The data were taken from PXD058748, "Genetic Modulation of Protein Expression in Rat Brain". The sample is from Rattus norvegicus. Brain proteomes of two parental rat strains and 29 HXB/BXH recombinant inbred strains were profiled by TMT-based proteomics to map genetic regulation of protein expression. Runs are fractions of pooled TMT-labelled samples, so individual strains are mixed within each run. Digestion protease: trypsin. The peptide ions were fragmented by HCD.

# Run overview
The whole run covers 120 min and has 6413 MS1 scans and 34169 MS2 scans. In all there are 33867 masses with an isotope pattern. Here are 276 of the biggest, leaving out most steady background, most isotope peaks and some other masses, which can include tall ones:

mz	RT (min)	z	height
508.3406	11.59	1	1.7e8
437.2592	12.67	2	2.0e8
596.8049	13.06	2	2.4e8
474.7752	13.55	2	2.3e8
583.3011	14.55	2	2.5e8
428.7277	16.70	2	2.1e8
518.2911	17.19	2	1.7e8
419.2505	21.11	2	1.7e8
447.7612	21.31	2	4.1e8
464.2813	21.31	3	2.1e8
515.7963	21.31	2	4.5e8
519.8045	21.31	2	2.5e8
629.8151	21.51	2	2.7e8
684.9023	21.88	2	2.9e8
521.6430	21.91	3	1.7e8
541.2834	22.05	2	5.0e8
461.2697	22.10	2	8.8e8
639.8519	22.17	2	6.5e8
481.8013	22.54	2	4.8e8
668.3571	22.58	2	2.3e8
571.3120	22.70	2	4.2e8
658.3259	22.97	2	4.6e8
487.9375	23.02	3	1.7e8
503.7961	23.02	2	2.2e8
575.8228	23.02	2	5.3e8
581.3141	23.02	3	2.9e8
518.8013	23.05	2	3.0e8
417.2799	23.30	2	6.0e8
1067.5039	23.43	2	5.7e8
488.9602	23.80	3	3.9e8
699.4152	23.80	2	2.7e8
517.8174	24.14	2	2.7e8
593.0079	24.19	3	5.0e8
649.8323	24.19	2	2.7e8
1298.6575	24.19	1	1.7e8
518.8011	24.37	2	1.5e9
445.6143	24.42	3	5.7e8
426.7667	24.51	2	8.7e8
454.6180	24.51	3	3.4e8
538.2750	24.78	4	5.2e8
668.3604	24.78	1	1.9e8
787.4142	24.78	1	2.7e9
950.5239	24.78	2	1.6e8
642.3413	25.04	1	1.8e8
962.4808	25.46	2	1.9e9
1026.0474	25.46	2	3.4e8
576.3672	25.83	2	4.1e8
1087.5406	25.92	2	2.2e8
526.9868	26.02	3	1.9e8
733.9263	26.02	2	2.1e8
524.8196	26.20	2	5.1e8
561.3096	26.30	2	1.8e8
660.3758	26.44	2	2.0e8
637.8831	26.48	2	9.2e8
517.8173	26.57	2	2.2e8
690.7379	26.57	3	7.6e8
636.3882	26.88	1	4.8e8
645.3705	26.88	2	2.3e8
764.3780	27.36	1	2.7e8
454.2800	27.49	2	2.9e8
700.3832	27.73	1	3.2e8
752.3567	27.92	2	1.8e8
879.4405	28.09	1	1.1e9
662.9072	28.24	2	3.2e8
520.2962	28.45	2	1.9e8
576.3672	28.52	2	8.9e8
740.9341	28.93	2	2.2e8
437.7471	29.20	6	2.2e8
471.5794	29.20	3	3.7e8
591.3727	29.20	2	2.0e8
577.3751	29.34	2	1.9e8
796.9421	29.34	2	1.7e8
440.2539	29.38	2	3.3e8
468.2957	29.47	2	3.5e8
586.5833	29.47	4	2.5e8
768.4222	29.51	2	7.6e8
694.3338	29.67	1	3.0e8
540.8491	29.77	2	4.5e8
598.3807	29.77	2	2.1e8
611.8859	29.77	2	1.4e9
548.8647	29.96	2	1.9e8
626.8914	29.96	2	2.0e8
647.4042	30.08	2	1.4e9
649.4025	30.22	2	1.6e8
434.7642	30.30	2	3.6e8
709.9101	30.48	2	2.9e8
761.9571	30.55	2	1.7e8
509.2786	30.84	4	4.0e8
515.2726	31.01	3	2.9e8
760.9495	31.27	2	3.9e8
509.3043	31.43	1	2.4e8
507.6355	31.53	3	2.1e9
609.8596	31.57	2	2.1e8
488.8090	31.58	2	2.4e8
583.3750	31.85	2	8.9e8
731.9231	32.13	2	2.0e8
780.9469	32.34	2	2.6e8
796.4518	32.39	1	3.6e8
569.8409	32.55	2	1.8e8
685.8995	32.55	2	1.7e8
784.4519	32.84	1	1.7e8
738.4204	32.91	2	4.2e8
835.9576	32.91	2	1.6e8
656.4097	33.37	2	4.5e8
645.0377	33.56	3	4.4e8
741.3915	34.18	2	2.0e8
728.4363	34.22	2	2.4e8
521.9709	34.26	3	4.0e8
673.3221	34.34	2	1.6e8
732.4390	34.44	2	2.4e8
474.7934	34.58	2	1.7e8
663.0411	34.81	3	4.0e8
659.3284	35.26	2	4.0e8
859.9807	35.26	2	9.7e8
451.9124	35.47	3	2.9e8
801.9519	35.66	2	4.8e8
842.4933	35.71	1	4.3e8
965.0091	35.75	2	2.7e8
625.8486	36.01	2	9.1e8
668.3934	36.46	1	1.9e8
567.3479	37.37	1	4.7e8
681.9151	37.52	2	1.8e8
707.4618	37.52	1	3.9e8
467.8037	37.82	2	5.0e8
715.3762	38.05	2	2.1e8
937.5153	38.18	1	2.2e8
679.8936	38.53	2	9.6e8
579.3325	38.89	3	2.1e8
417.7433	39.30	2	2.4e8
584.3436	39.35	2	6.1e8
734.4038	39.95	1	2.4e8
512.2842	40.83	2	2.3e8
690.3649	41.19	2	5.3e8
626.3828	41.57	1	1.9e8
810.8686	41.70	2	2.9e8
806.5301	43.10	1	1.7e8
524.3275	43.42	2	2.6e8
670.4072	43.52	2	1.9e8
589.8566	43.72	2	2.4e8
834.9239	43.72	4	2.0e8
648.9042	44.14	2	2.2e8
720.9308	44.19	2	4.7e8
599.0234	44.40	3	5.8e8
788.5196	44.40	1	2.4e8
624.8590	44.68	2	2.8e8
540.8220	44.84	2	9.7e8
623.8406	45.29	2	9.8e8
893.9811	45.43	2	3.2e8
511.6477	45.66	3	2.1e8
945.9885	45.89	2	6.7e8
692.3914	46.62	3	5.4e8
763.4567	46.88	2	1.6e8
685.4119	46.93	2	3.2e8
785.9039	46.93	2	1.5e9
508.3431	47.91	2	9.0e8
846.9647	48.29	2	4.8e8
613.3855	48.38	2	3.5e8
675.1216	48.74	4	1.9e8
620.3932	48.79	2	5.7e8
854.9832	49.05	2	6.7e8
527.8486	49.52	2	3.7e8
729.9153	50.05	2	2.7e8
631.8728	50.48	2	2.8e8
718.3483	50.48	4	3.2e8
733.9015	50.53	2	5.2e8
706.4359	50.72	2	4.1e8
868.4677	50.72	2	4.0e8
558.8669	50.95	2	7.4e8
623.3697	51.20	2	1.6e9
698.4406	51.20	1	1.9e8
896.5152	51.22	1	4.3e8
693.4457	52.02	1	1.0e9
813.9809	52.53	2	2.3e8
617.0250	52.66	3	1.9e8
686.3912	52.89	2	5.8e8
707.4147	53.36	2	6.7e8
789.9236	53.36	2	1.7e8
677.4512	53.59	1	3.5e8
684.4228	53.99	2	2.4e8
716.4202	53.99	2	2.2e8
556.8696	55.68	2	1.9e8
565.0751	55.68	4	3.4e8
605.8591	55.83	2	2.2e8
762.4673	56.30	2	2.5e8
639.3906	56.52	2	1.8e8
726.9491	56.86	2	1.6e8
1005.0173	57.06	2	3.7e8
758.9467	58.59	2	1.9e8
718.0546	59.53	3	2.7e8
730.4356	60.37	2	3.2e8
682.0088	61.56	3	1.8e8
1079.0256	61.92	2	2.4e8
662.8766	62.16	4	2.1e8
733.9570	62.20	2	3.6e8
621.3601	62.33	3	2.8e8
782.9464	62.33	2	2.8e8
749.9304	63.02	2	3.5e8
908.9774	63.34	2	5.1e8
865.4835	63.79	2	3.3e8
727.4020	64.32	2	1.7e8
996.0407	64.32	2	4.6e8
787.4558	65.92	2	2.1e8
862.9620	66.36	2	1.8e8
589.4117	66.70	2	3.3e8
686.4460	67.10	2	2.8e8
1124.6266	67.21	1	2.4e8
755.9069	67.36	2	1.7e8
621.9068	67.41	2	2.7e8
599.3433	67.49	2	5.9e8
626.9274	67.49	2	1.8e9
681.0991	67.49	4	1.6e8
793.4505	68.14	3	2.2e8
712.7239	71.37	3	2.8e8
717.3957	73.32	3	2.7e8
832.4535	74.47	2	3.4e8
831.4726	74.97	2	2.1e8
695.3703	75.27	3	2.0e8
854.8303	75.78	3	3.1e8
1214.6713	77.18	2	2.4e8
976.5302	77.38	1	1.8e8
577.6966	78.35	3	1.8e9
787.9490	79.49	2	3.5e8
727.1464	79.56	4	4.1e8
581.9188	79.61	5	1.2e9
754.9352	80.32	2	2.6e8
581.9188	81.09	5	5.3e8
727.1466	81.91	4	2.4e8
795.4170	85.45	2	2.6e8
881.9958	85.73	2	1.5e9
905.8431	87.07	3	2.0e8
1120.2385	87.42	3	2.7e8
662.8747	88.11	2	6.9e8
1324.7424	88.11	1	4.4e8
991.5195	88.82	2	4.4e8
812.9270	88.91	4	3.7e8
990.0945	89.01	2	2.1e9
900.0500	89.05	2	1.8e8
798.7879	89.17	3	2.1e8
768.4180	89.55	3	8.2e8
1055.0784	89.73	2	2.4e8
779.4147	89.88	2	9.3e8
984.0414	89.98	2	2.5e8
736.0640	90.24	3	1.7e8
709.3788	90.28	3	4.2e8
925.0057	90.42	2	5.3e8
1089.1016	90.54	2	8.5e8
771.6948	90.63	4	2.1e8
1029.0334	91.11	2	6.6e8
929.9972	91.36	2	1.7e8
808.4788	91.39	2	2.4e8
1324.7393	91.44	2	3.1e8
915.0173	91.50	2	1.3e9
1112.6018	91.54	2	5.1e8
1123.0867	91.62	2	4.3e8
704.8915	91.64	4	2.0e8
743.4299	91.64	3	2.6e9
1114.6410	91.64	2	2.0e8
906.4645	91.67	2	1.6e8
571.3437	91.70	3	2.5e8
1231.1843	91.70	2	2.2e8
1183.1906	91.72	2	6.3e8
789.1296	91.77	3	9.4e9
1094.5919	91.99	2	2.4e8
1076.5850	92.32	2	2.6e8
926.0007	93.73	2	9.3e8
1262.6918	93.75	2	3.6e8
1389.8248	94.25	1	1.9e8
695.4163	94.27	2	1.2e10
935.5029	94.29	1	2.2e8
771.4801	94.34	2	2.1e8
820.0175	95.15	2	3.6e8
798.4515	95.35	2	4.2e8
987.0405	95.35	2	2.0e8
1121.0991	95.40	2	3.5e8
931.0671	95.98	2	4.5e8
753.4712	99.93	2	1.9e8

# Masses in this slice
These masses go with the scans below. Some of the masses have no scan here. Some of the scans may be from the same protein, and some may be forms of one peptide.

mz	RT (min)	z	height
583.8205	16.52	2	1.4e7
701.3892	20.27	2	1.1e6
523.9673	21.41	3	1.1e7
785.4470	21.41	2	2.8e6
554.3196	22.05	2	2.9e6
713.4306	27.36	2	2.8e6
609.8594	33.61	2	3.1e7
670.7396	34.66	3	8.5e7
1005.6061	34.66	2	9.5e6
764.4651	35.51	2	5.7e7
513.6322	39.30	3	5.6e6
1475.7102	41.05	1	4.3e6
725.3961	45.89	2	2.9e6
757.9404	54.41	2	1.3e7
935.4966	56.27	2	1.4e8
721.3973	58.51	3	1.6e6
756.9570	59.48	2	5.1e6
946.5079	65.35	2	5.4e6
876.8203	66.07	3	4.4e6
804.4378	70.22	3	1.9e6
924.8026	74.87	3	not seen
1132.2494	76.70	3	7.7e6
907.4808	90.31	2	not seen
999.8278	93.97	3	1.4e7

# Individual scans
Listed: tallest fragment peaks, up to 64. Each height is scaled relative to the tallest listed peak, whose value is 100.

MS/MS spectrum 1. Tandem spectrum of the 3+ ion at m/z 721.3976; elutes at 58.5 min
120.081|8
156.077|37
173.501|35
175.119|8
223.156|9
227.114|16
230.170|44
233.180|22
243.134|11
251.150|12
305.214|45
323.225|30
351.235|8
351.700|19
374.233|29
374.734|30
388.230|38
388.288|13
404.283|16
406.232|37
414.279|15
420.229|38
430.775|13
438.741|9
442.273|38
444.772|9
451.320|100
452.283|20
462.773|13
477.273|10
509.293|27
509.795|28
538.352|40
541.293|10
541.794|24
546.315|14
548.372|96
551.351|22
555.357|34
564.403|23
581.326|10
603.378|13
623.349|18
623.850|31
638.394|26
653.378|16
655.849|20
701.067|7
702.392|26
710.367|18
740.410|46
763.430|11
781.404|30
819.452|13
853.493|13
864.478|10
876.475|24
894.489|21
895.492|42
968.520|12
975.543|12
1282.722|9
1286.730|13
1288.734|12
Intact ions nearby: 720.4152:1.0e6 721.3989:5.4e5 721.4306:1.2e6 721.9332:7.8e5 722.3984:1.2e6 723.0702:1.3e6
Leading candidate: [+304.2071]-HLM[+15.9949]HLELDISDSK[+304.2071]
Assignment confidence: 99%
Fragment matches: 305.214 intact tag, 351.700 b(3)++, 414.279 a(1)+, 420.229 b(4)++, 442.273 b(1)+, 451.320 y(1)+, 538.352 y(2)+, 541.293 b(6)++, 555.357 b(2)+, 638.394 b(3)-CH4SO+, 653.378 y(3)+, 702.392 b(3)+, 740.410 y(4)+, 853.493 y(5)+, 968.520 y(6)+

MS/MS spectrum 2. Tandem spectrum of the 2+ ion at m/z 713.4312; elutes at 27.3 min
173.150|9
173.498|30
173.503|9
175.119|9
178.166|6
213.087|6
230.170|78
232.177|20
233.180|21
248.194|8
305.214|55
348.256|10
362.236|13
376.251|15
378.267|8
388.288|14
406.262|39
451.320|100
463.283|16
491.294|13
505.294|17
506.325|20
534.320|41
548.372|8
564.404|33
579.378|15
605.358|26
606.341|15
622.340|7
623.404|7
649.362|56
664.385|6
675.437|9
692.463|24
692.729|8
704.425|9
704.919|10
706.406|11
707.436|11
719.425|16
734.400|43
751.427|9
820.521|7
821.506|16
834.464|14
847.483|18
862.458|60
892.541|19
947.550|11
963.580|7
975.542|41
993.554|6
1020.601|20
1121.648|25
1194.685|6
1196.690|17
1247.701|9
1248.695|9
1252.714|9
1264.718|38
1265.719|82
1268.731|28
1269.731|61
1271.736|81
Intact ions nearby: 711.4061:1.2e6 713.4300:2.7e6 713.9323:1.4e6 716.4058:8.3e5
Leading candidate: [+304.2071]-TGAAEGALK[+304.2071]
Assignment confidence: 35%
Close rivals: [+304.2071]-TGAAEGLAK[+304.2071], 20%; [+304.2071]-TGAAELGAK[+304.2071], 15%
Fragment matches for the first candidate: 305.214 intact tag, 378.267 a(1)+, 406.262 b(1)+, 451.320 y(1)+, 463.283 b(2)+, 506.325 a(3)+, 534.320 b(3)+, 564.404 y(2)+, 605.358 b(4)+, 675.437 y(4)-NH3+, 692.463 y(4)+, 704.425 precursor-H2O++, 704.919 precursor-NH3++, 706.406 a(5)+, 734.400 b(5)+, 821.506 y(5)+, 834.464 a(7)+, 862.458 b(7)+, 892.541 y(6)+, 947.550 a(8)+, 963.580 y(7)+, 975.542 b(8)+, 1020.601 y(8)+

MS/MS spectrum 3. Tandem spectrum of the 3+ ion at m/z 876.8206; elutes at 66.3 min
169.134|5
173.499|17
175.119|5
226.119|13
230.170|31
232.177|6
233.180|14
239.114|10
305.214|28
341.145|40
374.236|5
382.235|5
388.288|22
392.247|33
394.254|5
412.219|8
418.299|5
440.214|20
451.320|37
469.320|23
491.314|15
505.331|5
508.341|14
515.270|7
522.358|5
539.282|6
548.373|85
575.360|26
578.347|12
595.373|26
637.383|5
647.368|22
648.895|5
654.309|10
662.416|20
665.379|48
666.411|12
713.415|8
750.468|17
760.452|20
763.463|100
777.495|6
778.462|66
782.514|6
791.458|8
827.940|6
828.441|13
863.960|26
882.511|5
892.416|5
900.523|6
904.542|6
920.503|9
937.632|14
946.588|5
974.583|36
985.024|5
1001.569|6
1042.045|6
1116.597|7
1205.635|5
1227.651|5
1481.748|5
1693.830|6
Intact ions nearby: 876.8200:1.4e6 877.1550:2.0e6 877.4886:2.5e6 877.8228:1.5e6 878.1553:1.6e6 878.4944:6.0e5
Leading candidate: [+304.2071]-SVSSIPVPQDVVDTHPASGK[+304.2071]
Assignment confidence: 99%
Fragment matches: 226.119 int PQ, 239.114 int TH, 305.214 intact tag, 341.145 int PQD, 382.235 y(5)++, 392.247 b(1)+, 440.214 int VPQD, 451.320 y(1)+, 491.314 b(2)+, 508.341 y(2)+, 539.282 int PQDVV, 578.347 b(3)+, 595.373 y(3)+, 637.383 a(4)+, 647.368 b(4)-H2O+, 654.309 int PQDVVD, 665.379 b(4)+, 666.411 y(4)+, 750.468 a(5)+, 760.452 b(5)-H2O+, 763.463 y(5)+, 778.462 b(5)+, 827.940 y(13)++, 882.511 y(6)-H2O+, 900.523 y(6)+, 946.588 a(7)+, 974.583 b(7)+, 1001.569 y(7)+, 1116.597 y(8)+

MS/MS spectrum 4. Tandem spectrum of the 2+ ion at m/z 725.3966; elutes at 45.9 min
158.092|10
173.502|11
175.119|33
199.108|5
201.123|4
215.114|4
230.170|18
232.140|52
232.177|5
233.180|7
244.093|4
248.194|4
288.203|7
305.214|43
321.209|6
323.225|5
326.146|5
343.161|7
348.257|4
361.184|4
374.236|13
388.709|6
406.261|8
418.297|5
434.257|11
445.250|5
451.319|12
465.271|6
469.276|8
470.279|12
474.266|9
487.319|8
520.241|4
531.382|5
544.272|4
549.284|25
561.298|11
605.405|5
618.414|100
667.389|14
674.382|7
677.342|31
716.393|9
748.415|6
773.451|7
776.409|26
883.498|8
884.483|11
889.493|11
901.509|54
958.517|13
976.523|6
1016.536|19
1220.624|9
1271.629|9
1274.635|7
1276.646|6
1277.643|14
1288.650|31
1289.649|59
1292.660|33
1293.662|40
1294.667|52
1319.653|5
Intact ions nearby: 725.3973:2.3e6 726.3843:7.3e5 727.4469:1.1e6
Leading candidate: [+304.2071]-EDQVLSLEGR
Assignment confidence: 99%
Fragment matches: 158.092 y(1)-NH3+, 175.119 y(1)+, 215.114 y(2)-NH3+, 232.140 y(2)+, 305.214 intact tag, 343.161 int DQV, 361.184 y(3)+, 406.261 a(1)+, 434.257 b(1)+, 474.266 y(4)+, 544.272 y(5)-NH3+, 549.284 b(2)+, 561.298 y(5)+, 674.382 y(6)+, 677.342 b(3)+, 716.393 precursor-H2O++, 748.415 a(4)+, 773.451 y(7)+, 776.409 b(4)+, 883.498 y(8)-H2O+, 884.483 y(8)-NH3+, 889.493 b(5)+, 901.509 y(8)+, 958.517 b(6)-H2O+, 976.523 b(6)+, 1016.536 y(9)+

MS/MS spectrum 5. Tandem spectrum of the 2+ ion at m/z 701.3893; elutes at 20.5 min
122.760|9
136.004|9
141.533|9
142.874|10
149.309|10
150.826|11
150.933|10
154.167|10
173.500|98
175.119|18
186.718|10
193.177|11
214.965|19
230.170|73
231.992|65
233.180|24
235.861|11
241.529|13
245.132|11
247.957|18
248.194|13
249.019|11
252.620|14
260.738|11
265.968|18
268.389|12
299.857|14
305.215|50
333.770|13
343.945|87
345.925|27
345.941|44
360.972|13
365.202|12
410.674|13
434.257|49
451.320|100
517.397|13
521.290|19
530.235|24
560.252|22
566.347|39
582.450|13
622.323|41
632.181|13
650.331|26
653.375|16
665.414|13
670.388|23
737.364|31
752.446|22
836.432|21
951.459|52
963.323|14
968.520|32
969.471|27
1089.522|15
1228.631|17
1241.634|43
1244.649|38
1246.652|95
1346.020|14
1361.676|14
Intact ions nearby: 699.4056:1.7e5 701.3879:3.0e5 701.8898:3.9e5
Leading candidate: [+304.2071]-ESESVDK[+304.2071]
Assignment confidence: 99%
Fragment matches: 305.215 intact tag, 434.257 b(1)+, 451.320 y(1)+, 521.290 b(2)+, 566.347 y(2)+, 650.331 b(3)+, 665.414 y(3)+, 737.364 b(4)+, 752.446 y(4)+, 836.432 b(5)+, 951.459 b(6)+, 968.520 y(6)+

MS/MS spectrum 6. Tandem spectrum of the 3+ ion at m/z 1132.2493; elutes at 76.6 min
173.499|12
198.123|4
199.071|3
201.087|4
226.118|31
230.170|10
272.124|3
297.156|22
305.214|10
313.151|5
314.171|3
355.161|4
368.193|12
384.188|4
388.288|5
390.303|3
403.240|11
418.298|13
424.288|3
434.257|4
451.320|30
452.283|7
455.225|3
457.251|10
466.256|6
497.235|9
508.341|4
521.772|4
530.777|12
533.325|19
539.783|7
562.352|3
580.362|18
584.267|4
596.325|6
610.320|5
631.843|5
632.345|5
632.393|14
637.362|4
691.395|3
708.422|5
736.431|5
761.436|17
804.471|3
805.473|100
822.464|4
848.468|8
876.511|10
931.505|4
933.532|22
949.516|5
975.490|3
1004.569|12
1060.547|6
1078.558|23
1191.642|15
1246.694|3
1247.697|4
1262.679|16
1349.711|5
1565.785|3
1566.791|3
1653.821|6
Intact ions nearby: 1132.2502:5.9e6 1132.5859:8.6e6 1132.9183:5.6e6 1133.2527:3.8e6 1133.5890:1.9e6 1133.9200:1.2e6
Leading candidate: [+304.2071]-IDVESTELASSESPQAAELEAGAPQEK[+304.2071]
Assignment confidence: 99%
Fragment matches: 198.123 int PQ-CO, 201.087 int AE, 226.118 int PQ, 272.124 int AAE, 297.156 int PQA, 305.214 intact tag, 313.151 int SPQ, 314.171 int ELA, 355.161 int PQE, 368.193 int PQAA, 384.188 int SPQA, 390.303 a(1)+, 403.240 y(4)++, 418.298 b(1)+, 451.320 y(1)+, 497.235 int PQAAE, 533.325 b(2)+, 562.352 y(2)-H2O+, 580.362 y(2)+, 610.320 int PQAAEL, 632.393 b(3)+, 691.395 y(3)-NH3+, 708.422 y(3)+, 761.436 b(4)+, 805.473 y(4)+, 848.468 b(5)+, 876.511 y(5)+, 931.505 b(6)-H2O+, 933.532 y(6)+, 949.516 b(6)+, 1004.569 y(7)+, 1060.547 b(7)-H2O+, 1078.558 b(7)+, 1191.642 b(8)+, 1246.694 y(9)+, 1247.697 y(9)+ iso1, 1262.679 b(9)+, 1349.711 b(10)+, 1565.785 b(12)+, 1566.791 b(12)+ iso1

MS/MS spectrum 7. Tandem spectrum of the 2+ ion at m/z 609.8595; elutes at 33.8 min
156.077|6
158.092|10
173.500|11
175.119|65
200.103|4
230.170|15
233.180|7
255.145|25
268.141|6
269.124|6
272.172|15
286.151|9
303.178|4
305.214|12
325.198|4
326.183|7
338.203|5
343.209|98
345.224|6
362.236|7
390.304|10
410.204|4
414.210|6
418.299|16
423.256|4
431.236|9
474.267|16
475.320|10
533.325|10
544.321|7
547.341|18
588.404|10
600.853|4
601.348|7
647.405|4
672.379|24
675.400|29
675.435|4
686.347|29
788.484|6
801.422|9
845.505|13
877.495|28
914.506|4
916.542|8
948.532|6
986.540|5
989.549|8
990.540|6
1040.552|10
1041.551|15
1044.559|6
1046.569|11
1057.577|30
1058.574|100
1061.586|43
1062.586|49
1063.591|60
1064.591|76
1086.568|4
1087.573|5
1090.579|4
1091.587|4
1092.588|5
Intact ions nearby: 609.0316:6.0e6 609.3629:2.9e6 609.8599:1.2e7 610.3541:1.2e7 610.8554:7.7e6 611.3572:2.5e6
Leading candidate: [+304.2071]-LEQLGAQR
Assignment confidence: 99%
Fragment matches: 158.092 y(1)-NH3+, 175.119 y(1)+, 286.151 y(2)-NH3+, 303.178 y(2)+, 305.214 intact tag, 390.304 a(1)+, 414.210 y(4)-NH3+, 418.299 b(1)+, 431.236 y(4)+, 544.321 y(5)+, 547.341 b(2)+, 600.853 precursor-H2O++, 601.348 precursor-NH3++, 647.405 a(3)+, 672.379 y(6)+, 675.400 b(3)+, 788.484 b(4)+, 801.422 y(7)+, 845.505 b(5)+, 916.542 b(6)+

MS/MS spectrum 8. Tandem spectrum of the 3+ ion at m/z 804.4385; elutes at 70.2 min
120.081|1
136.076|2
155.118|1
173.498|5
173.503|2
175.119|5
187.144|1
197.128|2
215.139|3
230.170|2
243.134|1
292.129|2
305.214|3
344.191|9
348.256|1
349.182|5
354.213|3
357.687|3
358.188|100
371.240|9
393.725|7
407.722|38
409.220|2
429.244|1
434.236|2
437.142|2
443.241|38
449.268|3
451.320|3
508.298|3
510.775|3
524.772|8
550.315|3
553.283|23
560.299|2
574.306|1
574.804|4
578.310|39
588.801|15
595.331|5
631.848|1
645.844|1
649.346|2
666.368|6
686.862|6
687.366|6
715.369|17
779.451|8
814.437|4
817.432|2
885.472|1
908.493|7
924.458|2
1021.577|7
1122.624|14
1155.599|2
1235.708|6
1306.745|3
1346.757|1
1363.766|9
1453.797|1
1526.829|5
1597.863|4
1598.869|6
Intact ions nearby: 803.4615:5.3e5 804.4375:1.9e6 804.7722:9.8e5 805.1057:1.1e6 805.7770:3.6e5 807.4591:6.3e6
Leading candidate: [+304.2071]-GSEHVAYGAITLELASHPVR
Assignment confidence: 99%
Fragment matches: 136.076 imm(Y), 175.119 y(1)+, 187.144 int IT-CO, 197.128 int PV, 215.139 int IT, 243.134 int LE, 292.129 int AYG, 305.214 intact tag, 349.182 b(4)-H2O++, 354.213 y(3)-NH3+, 358.188 b(4)++, 371.240 y(3)+, 407.722 b(5)++, 409.220 int LASH, 434.236 b(6)-H2O++, 443.241 b(6)++, 449.268 b(2)+, 508.298 y(4)+, 524.772 b(7)++, 550.315 a(3)+, 553.283 b(8)++, 560.299 b(3)-H2O+, 578.310 b(3)+, 588.801 b(9)++, 595.331 y(5)+, 649.346 y(6)-NH3+, 666.368 y(6)+, 686.862 b(11)-H2O++, 687.366 b(11)-H2O++ iso1, 715.369 b(4)+, 779.451 y(7)+, 814.437 b(5)+, 885.472 b(6)+, 908.493 y(8)+, 1021.577 y(9)+, 1122.624 y(10)+, 1235.708 y(11)+, 1306.745 y(12)+, 1363.766 y(13)+, 1526.829 y(14)+, 1597.863 y(15)+, 1598.869 y(15)+ iso1

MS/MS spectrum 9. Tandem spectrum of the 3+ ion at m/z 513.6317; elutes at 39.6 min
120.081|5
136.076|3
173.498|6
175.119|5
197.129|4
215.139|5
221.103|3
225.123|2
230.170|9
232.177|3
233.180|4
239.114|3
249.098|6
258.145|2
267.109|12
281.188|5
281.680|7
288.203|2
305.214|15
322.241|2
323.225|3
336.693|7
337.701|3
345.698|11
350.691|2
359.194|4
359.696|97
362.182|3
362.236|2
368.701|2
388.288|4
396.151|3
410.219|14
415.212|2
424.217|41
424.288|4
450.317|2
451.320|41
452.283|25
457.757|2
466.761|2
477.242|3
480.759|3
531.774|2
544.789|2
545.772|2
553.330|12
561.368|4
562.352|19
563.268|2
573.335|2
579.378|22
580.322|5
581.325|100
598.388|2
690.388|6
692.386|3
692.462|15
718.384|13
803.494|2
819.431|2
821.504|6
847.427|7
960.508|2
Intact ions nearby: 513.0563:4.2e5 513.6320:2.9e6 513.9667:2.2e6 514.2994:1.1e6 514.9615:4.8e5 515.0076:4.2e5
Leading candidate: [+304.2071]-FEHELQK[+304.2071]
Assignment confidence: 99%
Fragment matches: 120.081 imm(F), 239.114 int EH-CO, 249.098 int EH-H2O, 267.109 int EH, 281.680 y(2)-NH3++, 305.214 intact tag, 350.691 b(3)-H2O++, 359.696 b(3)++, 396.151 int EHE, 415.212 b(4)-H2O++, 424.217 b(4)++, 424.288 a(1)+, 451.320 y(1)+, 452.283 b(1)+, 480.759 b(5)++, 544.789 b(6)++, 553.330 a(2)+, 561.368 y(2)-H2O+, 562.352 y(2)-NH3+, 579.378 y(2)+, 581.325 b(2)+, 690.388 a(3)+, 692.462 y(3)+, 718.384 b(3)+, 803.494 y(4)-H2O+, 819.431 a(4)+, 821.504 y(4)+, 847.427 b(4)+, 960.508 b(5)+

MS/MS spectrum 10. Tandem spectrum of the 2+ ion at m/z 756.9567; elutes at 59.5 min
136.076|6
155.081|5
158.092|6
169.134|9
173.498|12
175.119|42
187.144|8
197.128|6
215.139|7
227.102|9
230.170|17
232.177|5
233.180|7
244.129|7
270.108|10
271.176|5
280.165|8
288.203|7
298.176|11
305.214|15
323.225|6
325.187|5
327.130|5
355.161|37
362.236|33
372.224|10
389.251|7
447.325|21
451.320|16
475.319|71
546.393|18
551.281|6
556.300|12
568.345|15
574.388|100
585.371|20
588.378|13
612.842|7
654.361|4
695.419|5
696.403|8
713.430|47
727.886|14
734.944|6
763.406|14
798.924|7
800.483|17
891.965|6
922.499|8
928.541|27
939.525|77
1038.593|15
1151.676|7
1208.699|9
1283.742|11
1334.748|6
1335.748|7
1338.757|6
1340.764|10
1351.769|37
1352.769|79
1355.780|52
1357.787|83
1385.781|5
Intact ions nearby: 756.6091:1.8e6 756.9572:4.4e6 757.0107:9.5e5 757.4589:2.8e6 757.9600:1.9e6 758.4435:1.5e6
Leading candidate: [+304.2071]-GLVPEQPVTLR
Assignment confidence: 99%
Fragment matches: 158.092 y(1)-NH3+, 169.134 int VP-CO, 175.119 y(1)+, 187.144 int TL-CO, 197.128 int VP, 215.139 int TL, 227.102 int PE, 271.176 y(2)-NH3+, 280.165 int PVT-H2O, 288.203 y(2)+, 298.176 int PVT, 305.214 intact tag, 325.187 int QPV, 355.161 int PEQ, 362.236 b(1)+, 372.224 y(3)-NH3+, 389.251 y(3)+, 447.325 a(2)+, 475.319 b(2)+, 546.393 a(3)+, 551.281 int PEQPV, 568.345 y(5)-NH3+, 574.388 b(3)+, 585.371 y(5)+, 695.419 y(6)-H2O+, 696.403 y(6)-NH3+, 713.430 y(6)+, 800.483 b(5)+, 922.499 y(8)-NH3+, 928.541 b(6)+, 939.525 y(8)+, 1038.593 y(9)+, 1151.676 y(10)+

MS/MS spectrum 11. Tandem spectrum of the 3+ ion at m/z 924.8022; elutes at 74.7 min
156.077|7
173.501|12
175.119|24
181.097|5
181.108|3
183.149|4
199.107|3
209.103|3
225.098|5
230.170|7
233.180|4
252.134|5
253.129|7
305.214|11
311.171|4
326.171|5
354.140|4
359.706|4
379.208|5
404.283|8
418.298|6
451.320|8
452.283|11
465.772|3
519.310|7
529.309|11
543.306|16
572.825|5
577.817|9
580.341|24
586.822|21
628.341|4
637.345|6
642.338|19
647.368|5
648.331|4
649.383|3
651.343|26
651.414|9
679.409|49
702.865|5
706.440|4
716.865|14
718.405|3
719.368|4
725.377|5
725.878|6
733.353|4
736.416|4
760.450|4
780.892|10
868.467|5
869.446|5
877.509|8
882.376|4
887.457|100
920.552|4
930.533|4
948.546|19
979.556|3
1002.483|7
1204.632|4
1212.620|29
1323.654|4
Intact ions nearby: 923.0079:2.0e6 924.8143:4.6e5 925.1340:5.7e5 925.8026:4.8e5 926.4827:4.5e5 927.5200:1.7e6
Leading candidate: [+304.2071]-FQVPTAHSEMQPLDPAAASISDR
Assignment confidence: 99%
Fragment matches: 175.119 y(1)+, 181.097 int PT-H2O, 181.108 int AH-CO, 199.107 int PT, 209.103 int AH, 225.098 int HS, 305.214 intact tag, 311.171 int PAAA, 326.171 int PLD, 354.140 int HSE, 452.283 b(1)+, 543.306 b(7)++, 577.817 b(8)-H2O++, 580.341 b(2)+, 586.822 b(8)++, 642.338 b(9)-H2O++, 648.331 y(6)+, 651.343 b(9)++, 651.414 a(3)+, 679.409 b(3)+, 716.865 b(10)++, 719.368 y(7)+, 780.892 b(11)++, 869.446 y(9)-H2O+, 877.509 b(5)+, 887.457 y(9)+, 920.552 a(6)+, 930.533 b(6)-H2O+, 948.546 b(6)+, 1002.483 y(10)+, 1212.620 y(12)+, 1323.654 y(13)-NH3+

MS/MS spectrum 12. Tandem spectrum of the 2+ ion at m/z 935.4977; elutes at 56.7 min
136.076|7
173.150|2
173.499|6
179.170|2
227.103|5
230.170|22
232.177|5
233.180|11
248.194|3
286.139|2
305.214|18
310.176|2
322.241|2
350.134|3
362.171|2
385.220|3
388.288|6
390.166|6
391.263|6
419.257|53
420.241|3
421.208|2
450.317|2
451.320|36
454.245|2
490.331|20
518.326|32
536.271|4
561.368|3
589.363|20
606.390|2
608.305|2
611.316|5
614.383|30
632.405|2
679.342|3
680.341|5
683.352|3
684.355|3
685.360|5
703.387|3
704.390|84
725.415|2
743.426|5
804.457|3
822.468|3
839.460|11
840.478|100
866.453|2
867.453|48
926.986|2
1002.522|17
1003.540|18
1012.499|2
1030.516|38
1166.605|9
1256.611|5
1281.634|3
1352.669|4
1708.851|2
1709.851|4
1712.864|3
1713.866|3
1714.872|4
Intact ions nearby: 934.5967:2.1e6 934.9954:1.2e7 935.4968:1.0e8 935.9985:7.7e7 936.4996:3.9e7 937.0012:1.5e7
Leading candidate: [+304.2071]-NVADYYPEYK[+304.2071]
Assignment confidence: 99%
Fragment matches: 136.076 imm(Y), 227.103 int PE, 286.139 int VAD, 305.214 intact tag, 350.134 int ADY, 390.166 int YPE, 391.263 a(1)+, 419.257 b(1)+, 451.320 y(1)+, 490.331 a(2)+, 518.326 b(2)+, 561.368 a(3)+, 589.363 b(3)+, 614.383 y(2)+, 704.390 b(4)+, 725.415 y(3)-H2O+, 743.426 y(3)+, 822.468 y(4)-H2O+, 839.460 a(5)+, 840.478 y(4)+, 867.453 b(5)+, 926.986 precursor-NH3++, 1002.522 a(6)+, 1003.540 y(5)+, 1012.499 b(6)-H2O+, 1030.516 b(6)+, 1166.605 y(6)+, 1256.611 b(8)+, 1281.634 y(7)+, 1352.669 y(8)+

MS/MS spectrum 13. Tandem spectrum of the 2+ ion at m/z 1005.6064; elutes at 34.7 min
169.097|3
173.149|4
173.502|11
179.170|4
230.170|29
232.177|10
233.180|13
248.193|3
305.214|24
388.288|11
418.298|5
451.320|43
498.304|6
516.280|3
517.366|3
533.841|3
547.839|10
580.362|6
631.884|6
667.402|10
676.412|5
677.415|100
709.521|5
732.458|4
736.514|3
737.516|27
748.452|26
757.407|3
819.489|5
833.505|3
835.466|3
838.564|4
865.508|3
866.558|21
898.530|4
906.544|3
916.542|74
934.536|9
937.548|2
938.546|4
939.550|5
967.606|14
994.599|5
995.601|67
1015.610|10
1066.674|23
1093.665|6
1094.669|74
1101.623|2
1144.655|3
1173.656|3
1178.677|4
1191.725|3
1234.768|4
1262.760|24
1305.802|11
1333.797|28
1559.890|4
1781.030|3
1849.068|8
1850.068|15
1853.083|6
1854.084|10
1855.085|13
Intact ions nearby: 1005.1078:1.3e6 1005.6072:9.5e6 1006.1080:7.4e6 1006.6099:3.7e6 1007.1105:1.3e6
Leading candidate: [+304.2071]-K[+304.2071]EEVPAAPEK[+304.2071]
Assignment confidence: 99%
Fragment matches: 169.097 int PA, 305.214 intact tag, 451.320 y(1)+, 580.362 y(2)+, 631.884 b(6)++, 667.402 b(7)++, 677.415 y(3)+, 709.521 a(1)+, 737.516 b(1)+, 748.452 y(4)+, 819.489 y(5)+, 838.564 a(2)+, 866.558 b(2)+, 898.530 y(6)-H2O+, 916.542 y(6)+, 967.606 a(3)+, 995.601 b(3)+, 1015.610 y(7)+, 1066.674 a(4)+, 1094.669 b(4)+, 1144.655 y(8)+, 1191.725 b(5)+, 1234.768 a(6)+, 1262.760 b(6)+, 1305.802 a(7)+, 1333.797 b(7)+, 1559.890 b(9)+

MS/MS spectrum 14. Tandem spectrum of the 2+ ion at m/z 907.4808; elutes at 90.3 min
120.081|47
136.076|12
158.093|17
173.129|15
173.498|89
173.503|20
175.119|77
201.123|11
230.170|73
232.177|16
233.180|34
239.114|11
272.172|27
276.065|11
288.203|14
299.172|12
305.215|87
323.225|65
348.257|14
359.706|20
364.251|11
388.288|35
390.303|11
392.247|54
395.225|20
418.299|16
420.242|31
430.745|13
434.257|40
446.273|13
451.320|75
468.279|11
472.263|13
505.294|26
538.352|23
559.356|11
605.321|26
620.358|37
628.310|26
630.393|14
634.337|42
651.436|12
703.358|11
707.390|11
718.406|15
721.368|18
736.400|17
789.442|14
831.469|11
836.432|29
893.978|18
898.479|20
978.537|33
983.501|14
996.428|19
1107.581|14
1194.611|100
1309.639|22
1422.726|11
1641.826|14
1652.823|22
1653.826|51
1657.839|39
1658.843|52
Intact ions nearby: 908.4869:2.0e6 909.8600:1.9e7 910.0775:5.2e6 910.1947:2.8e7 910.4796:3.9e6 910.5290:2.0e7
Leading candidate: [+304.2071]-SIDSEFSNAIASIR
Assignment confidence: 99%
Fragment matches: 120.081 imm(F), 158.093 y(1)-NH3+, 175.119 y(1)+, 288.203 y(2)+, 299.172 int NAI, 305.215 intact tag, 364.251 a(1)+, 392.247 b(1)+, 446.273 y(4)+, 559.356 y(5)+, 620.358 b(3)+, 630.393 y(6)+, 703.358 y(13)-NH3++, 707.390 b(4)+, 831.469 y(8)+, 836.432 b(5)+, 898.479 precursor-H2O++, 978.537 y(9)+, 983.501 b(6)+, 1107.581 y(10)+, 1194.611 y(11)+, 1309.639 y(12)+, 1422.726 y(13)+

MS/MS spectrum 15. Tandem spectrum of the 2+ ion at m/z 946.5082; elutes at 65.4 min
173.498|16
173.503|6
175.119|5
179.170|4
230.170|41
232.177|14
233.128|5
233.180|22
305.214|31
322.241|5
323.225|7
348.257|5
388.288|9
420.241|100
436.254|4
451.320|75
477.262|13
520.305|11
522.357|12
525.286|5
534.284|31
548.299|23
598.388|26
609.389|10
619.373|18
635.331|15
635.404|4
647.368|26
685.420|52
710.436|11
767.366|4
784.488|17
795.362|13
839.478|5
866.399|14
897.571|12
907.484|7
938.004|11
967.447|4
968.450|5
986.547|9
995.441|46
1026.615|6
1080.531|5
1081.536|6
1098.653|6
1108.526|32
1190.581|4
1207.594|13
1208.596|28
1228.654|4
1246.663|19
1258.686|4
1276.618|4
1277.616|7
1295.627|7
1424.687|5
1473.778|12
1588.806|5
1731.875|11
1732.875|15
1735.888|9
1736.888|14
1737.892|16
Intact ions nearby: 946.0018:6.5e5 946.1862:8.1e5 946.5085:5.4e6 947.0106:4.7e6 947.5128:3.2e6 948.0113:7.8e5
Leading candidate: [+304.2071]-DGASC[+57.0215]AELVSFK[+304.2071]
Assignment confidence: 99%
Fragment matches: 305.214 intact tag, 420.241 b(1)+, 451.320 y(1)+, 477.262 b(2)+, 520.305 a(3)+, 548.299 b(3)+, 598.388 y(2)+, 635.331 b(4)+, 685.420 y(3)+, 767.366 a(5)+, 784.488 y(4)+, 795.362 b(5)+, 866.399 b(6)+, 897.571 y(5)+, 967.447 a(7)+, 995.441 b(7)+, 1026.615 y(6)+, 1080.531 a(8)+, 1081.536 a(8)+ iso1, 1108.526 b(8)+, 1207.594 b(9)+, 1276.618 b(10)-H2O+

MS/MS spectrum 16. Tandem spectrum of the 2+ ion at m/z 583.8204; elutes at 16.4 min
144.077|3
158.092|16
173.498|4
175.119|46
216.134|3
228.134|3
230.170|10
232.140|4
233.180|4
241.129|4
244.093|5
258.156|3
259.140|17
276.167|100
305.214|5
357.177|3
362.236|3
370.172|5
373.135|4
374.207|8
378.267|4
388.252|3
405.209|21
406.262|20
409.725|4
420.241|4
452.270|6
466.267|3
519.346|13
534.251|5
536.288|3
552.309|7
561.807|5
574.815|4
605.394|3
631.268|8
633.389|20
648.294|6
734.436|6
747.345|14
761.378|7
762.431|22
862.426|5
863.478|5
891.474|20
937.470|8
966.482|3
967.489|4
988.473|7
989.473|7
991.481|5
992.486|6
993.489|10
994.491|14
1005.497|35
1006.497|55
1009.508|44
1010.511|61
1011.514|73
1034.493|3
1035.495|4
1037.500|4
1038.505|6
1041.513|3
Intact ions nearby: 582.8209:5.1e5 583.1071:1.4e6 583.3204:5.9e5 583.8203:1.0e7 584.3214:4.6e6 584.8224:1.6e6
Leading candidate: [+304.2071]-TLNEETR
Assignment confidence: 99%
Fragment matches: 158.092 y(1)-NH3+, 175.119 y(1)+, 228.134 int LN, 244.093 int NE, 258.156 y(2)-H2O+, 259.140 y(2)-NH3+, 276.167 y(2)+, 305.214 intact tag, 357.177 int LNE, 373.135 int NEE, 378.267 a(1)+, 405.209 y(3)+, 406.262 b(1)+, 519.346 b(2)+, 534.251 y(4)+, 574.815 precursor-H2O++, 605.394 a(3)+, 631.268 y(5)-NH3+, 633.389 b(3)+, 648.294 y(5)+, 734.436 a(4)+, 761.378 y(6)+, 762.431 b(4)+, 863.478 a(5)+, 891.474 b(5)+

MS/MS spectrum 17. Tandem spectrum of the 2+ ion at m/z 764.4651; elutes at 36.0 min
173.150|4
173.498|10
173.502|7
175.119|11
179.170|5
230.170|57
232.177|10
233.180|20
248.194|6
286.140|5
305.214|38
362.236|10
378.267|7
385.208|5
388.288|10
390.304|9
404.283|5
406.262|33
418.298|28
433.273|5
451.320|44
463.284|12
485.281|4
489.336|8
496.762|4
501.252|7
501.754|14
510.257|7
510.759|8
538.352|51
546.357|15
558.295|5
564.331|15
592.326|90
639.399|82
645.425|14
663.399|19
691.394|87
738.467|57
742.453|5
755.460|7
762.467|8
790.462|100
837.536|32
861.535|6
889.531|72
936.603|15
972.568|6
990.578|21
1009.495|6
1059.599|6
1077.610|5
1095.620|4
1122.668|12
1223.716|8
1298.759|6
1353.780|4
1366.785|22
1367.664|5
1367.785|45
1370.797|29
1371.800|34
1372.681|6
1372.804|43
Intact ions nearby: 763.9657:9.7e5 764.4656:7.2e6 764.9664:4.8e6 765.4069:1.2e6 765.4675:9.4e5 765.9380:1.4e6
Leading candidate: [+304.2071]-TGEVVVTSK[+304.2071]
Assignment confidence: 99%
Fragment matches: 286.140 int GEV, 305.214 intact tag, 378.267 a(1)+, 385.208 int GEVV, 406.262 b(1)+, 451.320 y(1)+, 463.284 b(2)+, 538.352 y(2)+, 564.331 a(3)+, 592.326 b(3)+, 639.399 y(3)+, 663.399 a(4)+, 691.394 b(4)+, 738.467 y(4)+, 755.460 precursor-H2O++, 762.467 a(5)+, 790.462 b(5)+, 837.536 y(5)+, 861.535 a(6)+, 889.531 b(6)+, 936.603 y(6)+, 972.568 b(7)-H2O+, 990.578 b(7)+, 1059.599 b(8)-H2O+, 1077.610 b(8)+, 1122.668 y(8)+

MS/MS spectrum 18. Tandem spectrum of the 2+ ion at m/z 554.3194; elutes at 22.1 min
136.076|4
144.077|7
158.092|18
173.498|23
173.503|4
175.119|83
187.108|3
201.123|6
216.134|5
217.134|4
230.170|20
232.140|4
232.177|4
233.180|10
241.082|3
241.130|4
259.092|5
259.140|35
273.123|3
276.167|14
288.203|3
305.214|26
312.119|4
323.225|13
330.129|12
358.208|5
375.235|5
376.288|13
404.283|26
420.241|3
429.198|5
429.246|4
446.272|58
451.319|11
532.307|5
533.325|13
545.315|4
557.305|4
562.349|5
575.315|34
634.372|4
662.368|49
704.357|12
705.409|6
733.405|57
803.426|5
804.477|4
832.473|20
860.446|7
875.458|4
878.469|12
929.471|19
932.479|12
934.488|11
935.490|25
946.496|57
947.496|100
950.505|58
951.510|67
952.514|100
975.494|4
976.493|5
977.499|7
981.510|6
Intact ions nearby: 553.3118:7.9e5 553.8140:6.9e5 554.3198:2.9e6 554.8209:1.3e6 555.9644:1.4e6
Leading candidate: [+304.2071]-VEEAVTR
Assignment confidence: 99%
Fragment matches: 158.092 y(1)-NH3+, 175.119 y(1)+, 259.140 y(2)-NH3+, 276.167 y(2)+, 305.214 intact tag, 312.119 int EEA-H2O, 330.129 int EEA, 358.208 y(3)-NH3+, 375.235 y(3)+, 376.288 a(1)+, 404.283 b(1)+, 429.198 int EEAV, 429.246 y(4)-NH3+, 446.272 y(4)+, 533.325 b(2)+, 545.315 precursor-H2O++, 557.305 y(5)-H2O+, 575.315 y(5)+, 634.372 a(3)+, 662.368 b(3)+, 704.357 y(6)+, 705.409 a(4)+, 733.405 b(4)+, 804.477 a(5)+, 832.473 b(5)+

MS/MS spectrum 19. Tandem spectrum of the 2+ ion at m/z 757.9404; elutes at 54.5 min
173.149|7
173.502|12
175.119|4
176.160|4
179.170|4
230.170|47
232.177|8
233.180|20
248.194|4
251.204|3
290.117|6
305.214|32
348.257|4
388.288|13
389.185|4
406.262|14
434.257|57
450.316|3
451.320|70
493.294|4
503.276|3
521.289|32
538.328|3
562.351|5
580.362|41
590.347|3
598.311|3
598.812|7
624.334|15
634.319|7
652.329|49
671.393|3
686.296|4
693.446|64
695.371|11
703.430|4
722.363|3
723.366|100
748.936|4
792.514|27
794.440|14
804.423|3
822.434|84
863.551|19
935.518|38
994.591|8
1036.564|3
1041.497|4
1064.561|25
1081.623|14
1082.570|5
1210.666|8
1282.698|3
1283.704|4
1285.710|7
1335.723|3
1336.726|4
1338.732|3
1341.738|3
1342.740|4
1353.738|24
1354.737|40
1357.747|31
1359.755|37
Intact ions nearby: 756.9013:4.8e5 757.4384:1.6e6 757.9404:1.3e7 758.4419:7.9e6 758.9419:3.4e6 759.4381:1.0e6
Leading candidate: [+304.2071]-ESMAVLEK[+304.2071]
Assignment confidence: 99%
Fragment matches: 290.117 int SMA, 305.214 intact tag, 389.185 int SMAV, 406.262 a(1)+, 434.257 b(1)+, 451.320 y(1)+, 493.294 a(2)+, 503.276 b(2)-H2O+, 521.289 b(2)+, 562.351 y(2)-H2O+, 580.362 y(2)+, 624.334 a(3)+, 634.319 b(3)-H2O+, 652.329 b(3)+, 693.446 y(3)+, 695.371 a(4)+, 723.366 b(4)+, 748.936 precursor-H2O++, 792.514 y(4)+, 794.440 a(5)+, 804.423 b(5)-H2O+, 822.434 b(5)+, 863.551 y(5)+, 935.518 b(6)+, 994.591 y(6)+, 1036.564 a(7)+, 1064.561 b(7)+, 1081.623 y(7)+

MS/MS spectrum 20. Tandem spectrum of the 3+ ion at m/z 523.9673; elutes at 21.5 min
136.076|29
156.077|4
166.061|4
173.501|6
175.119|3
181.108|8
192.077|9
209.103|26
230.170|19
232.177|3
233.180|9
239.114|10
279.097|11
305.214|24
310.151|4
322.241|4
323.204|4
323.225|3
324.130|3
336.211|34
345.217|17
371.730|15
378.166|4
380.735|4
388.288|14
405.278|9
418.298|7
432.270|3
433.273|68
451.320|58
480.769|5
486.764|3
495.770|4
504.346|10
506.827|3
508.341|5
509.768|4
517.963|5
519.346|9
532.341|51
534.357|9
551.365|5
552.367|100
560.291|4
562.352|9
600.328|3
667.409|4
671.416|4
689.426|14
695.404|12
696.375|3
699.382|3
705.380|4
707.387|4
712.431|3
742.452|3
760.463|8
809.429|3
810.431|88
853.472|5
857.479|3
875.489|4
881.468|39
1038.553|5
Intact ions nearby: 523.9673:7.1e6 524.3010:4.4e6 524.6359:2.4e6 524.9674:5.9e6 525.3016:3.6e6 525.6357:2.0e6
Leading candidate: [+304.2071]-QVYDAHTK[+304.2071]
Assignment confidence: 99%
Fragment matches: 136.076 imm(Y), 181.108 int AH-CO, 209.103 int AH, 239.114 int HT, 279.097 int YD, 305.214 intact tag, 310.151 int AHT, 324.130 int DAH, 336.211 y(3)-H2O++, 345.217 y(3)++, 371.730 y(4)-H2O++, 378.166 int VYD, 380.735 y(4)++, 405.278 a(1)+, 433.273 b(1)+, 451.320 y(1)+, 504.346 a(2)+, 509.768 b(6)++, 517.963 precursor-H2O+++, 532.341 b(2)+, 534.357 y(2)-H2O+, 552.367 y(2)+, 560.291 b(7)++, 667.409 a(3)+, 671.416 y(3)-H2O+, 689.426 y(3)+, 695.404 b(3)+, 742.452 y(4)-H2O+, 760.463 y(4)+, 810.431 b(4)+, 853.472 a(5)+, 857.479 y(5)-H2O+, 875.489 y(5)+, 881.468 b(5)+, 1038.553 y(6)+

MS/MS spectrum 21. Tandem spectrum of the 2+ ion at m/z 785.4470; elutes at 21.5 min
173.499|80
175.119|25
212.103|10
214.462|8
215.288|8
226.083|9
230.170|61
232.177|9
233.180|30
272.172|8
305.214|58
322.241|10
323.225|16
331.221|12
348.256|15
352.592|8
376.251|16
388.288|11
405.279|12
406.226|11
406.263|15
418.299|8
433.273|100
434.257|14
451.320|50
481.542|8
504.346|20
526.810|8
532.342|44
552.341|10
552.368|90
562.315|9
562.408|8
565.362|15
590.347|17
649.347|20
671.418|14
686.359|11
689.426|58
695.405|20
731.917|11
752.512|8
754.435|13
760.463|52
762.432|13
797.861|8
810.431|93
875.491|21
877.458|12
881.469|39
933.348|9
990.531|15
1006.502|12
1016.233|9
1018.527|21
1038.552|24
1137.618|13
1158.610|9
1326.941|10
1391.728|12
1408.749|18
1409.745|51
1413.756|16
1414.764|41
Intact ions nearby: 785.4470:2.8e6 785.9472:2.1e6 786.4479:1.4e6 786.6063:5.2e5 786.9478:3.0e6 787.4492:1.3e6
Same neutral mass as scan 20, at another charge and at about the same time. Shared peaks include scan 20's b(4)+, b(5)+, y(1)+, y(2)+, y(3)+, y(4)+, y(5)+ and y(6)+.
Leading candidate: [+304.2071]-QVYDAHTK[+304.2071]
Assignment confidence: 99%
Fragment matches: 305.214 intact tag, 405.279 a(1)+, 433.273 b(1)+, 451.320 y(1)+, 504.346 a(2)+, 532.342 b(2)+, 552.368 y(2)+, 671.418 y(3)-H2O+, 689.426 y(3)+, 695.405 b(3)+, 760.463 y(4)+, 810.431 b(4)+, 875.491 y(5)+, 881.469 b(5)+, 990.531 a(6)+, 1018.527 b(6)+, 1038.552 y(6)+, 1137.618 y(7)+

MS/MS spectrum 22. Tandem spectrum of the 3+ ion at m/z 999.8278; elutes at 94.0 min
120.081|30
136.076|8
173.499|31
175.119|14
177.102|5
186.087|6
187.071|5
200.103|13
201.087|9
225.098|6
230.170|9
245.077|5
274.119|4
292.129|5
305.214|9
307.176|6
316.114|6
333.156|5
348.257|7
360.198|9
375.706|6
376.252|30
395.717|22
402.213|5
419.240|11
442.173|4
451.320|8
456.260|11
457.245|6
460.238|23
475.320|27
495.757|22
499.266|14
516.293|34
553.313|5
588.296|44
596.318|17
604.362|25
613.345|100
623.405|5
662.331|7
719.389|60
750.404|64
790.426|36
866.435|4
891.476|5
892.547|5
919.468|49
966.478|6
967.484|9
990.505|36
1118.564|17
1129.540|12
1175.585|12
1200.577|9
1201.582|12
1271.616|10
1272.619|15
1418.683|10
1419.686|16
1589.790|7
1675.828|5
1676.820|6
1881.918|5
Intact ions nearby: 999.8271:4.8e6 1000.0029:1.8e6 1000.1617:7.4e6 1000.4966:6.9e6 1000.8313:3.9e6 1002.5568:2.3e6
Leading candidate: [+304.2071]-AVEDAEAQGFSGLFAAYTDHPPPFR
Assignment confidence: 99%
Fragment matches: 120.081 imm(F), 136.076 imm(Y), 175.119 y(1)+, 186.087 int QG, 187.071 int DA, 200.103 int AQ, 201.087 int AE, 245.077 int ED, 274.119 int GFS-H2O, 292.129 int GFS, 305.214 intact tag, 307.176 y(5)++, 316.114 int EDA, 333.156 int QGF, 348.257 a(1)+, 375.706 y(6)++, 376.252 b(1)+, 402.213 y(3)-NH3+, 419.240 y(3)+, 475.320 b(2)+, 499.266 y(4)-NH3+, 516.293 y(4)+, 596.318 y(5)-NH3+, 604.362 b(3)+, 613.345 y(5)+, 719.389 b(4)+, 750.404 y(6)+, 790.426 b(5)+, 891.476 a(6)+, 919.468 b(6)+, 966.478 y(8)+, 990.505 b(7)+, 1118.564 b(8)+, 1129.540 y(9)+, 1175.585 b(9)+, 1200.577 y(10)+, 1201.582 y(10)+ iso1, 1271.616 y(11)+, 1272.619 y(11)+ iso1, 1418.683 y(12)+, 1419.686 y(12)+ iso1, 1675.828 y(15)+, 1676.820 y(15)+ iso1

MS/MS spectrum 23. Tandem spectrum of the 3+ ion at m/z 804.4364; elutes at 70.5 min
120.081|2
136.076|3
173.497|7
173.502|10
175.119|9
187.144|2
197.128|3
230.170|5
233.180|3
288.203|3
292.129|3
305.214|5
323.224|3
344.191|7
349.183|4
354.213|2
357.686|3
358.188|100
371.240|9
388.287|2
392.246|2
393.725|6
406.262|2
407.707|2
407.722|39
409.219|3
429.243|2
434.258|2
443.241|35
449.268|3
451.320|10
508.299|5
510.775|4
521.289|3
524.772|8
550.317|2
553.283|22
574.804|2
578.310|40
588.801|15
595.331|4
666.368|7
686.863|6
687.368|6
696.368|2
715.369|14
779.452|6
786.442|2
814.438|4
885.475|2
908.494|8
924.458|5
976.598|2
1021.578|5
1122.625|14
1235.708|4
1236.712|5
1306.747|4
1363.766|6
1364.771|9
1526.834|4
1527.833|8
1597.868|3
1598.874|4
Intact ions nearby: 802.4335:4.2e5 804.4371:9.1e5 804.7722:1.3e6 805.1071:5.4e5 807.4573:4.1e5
Same precursor as scan 8 and at about the same time. Recurring here: that scan's y(8)+, y(9)+, y(10)+, y(11)+, y(12)+, y(13)+, y(14)+ and y(15)+.
Leading candidate: [+304.2071]-GSEHVAYGAITLELASHPVR
Assignment confidence: 99%
Fragment matches: 136.076 imm(Y), 175.119 y(1)+, 197.128 int PV, 292.129 int AYG, 305.214 intact tag, 349.183 b(4)-H2O++, 354.213 y(3)-NH3+, 358.188 b(4)++, 371.240 y(3)+, 407.722 b(5)++, 409.219 int LASH, 443.241 b(6)++, 449.268 b(2)+, 508.299 y(4)+, 524.772 b(7)++, 550.317 a(3)+, 553.283 b(8)++, 578.310 b(3)+, 588.801 b(9)++, 595.331 y(5)+, 666.368 y(6)+, 686.863 b(11)-H2O++, 687.368 b(11)-H2O++ iso1, 715.369 b(4)+, 779.452 y(7)+, 786.442 a(5)+, 814.438 b(5)+, 885.475 b(6)+, 908.494 y(8)+, 1021.578 y(9)+, 1122.625 y(10)+, 1235.708 y(11)+, 1236.712 y(11)+ iso1, 1306.747 y(12)+, 1363.766 y(13)+, 1364.771 y(13)+ iso1, 1526.834 y(14)+, 1527.833 y(14)+ iso1, 1597.868 y(15)+, 1598.874 y(15)+ iso1

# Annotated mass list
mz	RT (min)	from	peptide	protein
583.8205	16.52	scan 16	[+304.2071]-TLNEETR	Atad3a
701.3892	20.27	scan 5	[+304.2071]-ESESVDK[+304.2071]	Hnrnpd
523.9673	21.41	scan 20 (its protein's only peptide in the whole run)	[+304.2071]-QVYDAHTK[+304.2071]	Cav1 (rests on one peptide)
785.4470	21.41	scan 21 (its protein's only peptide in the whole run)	[+304.2071]-QVYDAHTK[+304.2071]	Cav1 (rests on one peptide)
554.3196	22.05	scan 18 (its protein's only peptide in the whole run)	[+304.2071]-VEEAVTR	Hspbap1 (rests on one peptide)
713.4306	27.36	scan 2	[+304.2071]-TGAAEGALK[+304.2071] (only a guess)	-
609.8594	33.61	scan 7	[+304.2071]-LEQLGAQR	Por
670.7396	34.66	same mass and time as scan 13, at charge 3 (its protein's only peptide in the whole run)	[+304.2071]-K[+304.2071]EEVPAAPEK[+304.2071]	Nefh (rests on one peptide)
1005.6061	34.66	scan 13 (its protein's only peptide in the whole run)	[+304.2071]-K[+304.2071]EEVPAAPEK[+304.2071]	Nefh (rests on one peptide)
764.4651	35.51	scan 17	[+304.2071]-TGEVVVTSK[+304.2071]	Srcin1
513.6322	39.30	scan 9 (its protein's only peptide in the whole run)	[+304.2071]-FEHELQK[+304.2071]	Mtcl3 (rests on one peptide)
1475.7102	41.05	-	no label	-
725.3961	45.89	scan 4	[+304.2071]-EDQVLSLEGR	Pars2
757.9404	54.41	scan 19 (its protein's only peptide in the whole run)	[+304.2071]-ESMAVLEK[+304.2071]	Cab39 (rests on one peptide)
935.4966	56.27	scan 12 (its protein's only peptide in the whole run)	[+304.2071]-NVADYYPEYK[+304.2071]	Atp6v0d1 (rests on one peptide)
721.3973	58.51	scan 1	[+304.2071]-HLM[+15.9949]HLELDISDSK[+304.2071]	Por
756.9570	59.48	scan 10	[+304.2071]-GLVPEQPVTLR	Acot1
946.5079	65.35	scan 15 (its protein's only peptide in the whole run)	[+304.2071]-DGASC[+57.0215]AELVSFK[+304.2071]	Pcid2 (rests on one peptide)
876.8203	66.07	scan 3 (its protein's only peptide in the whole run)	[+304.2071]-SVSSIPVPQDVVDTHPASGK[+304.2071]	Atg16l1 (rests on one peptide)
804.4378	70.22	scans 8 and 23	[+304.2071]-GSEHVAYGAITLELASHPVR	Grm3
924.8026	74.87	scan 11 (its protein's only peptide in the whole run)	[+304.2071]-FQVPTAHSEMQPLDPAAASISDR	Fam219a (rests on one peptide)
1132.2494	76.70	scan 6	[+304.2071]-IDVESTELASSESPQAAELEAGAPQEK[+304.2071]	Amph
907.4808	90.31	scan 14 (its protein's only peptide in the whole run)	[+304.2071]-SIDSEFSNAIASIR	Dner (rests on one peptide)
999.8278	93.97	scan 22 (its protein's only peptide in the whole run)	[+304.2071]-AVEDAEAQGFSGLFAAYTDHPPPFR	Vps18 (rests on one peptide)

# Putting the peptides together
- Scans 1 and 7: 2 peptides of NADPH--cytochrome P450 reductase (Por, P00388). These scans cover residues 192-199 and 299-311 of its 678 residues.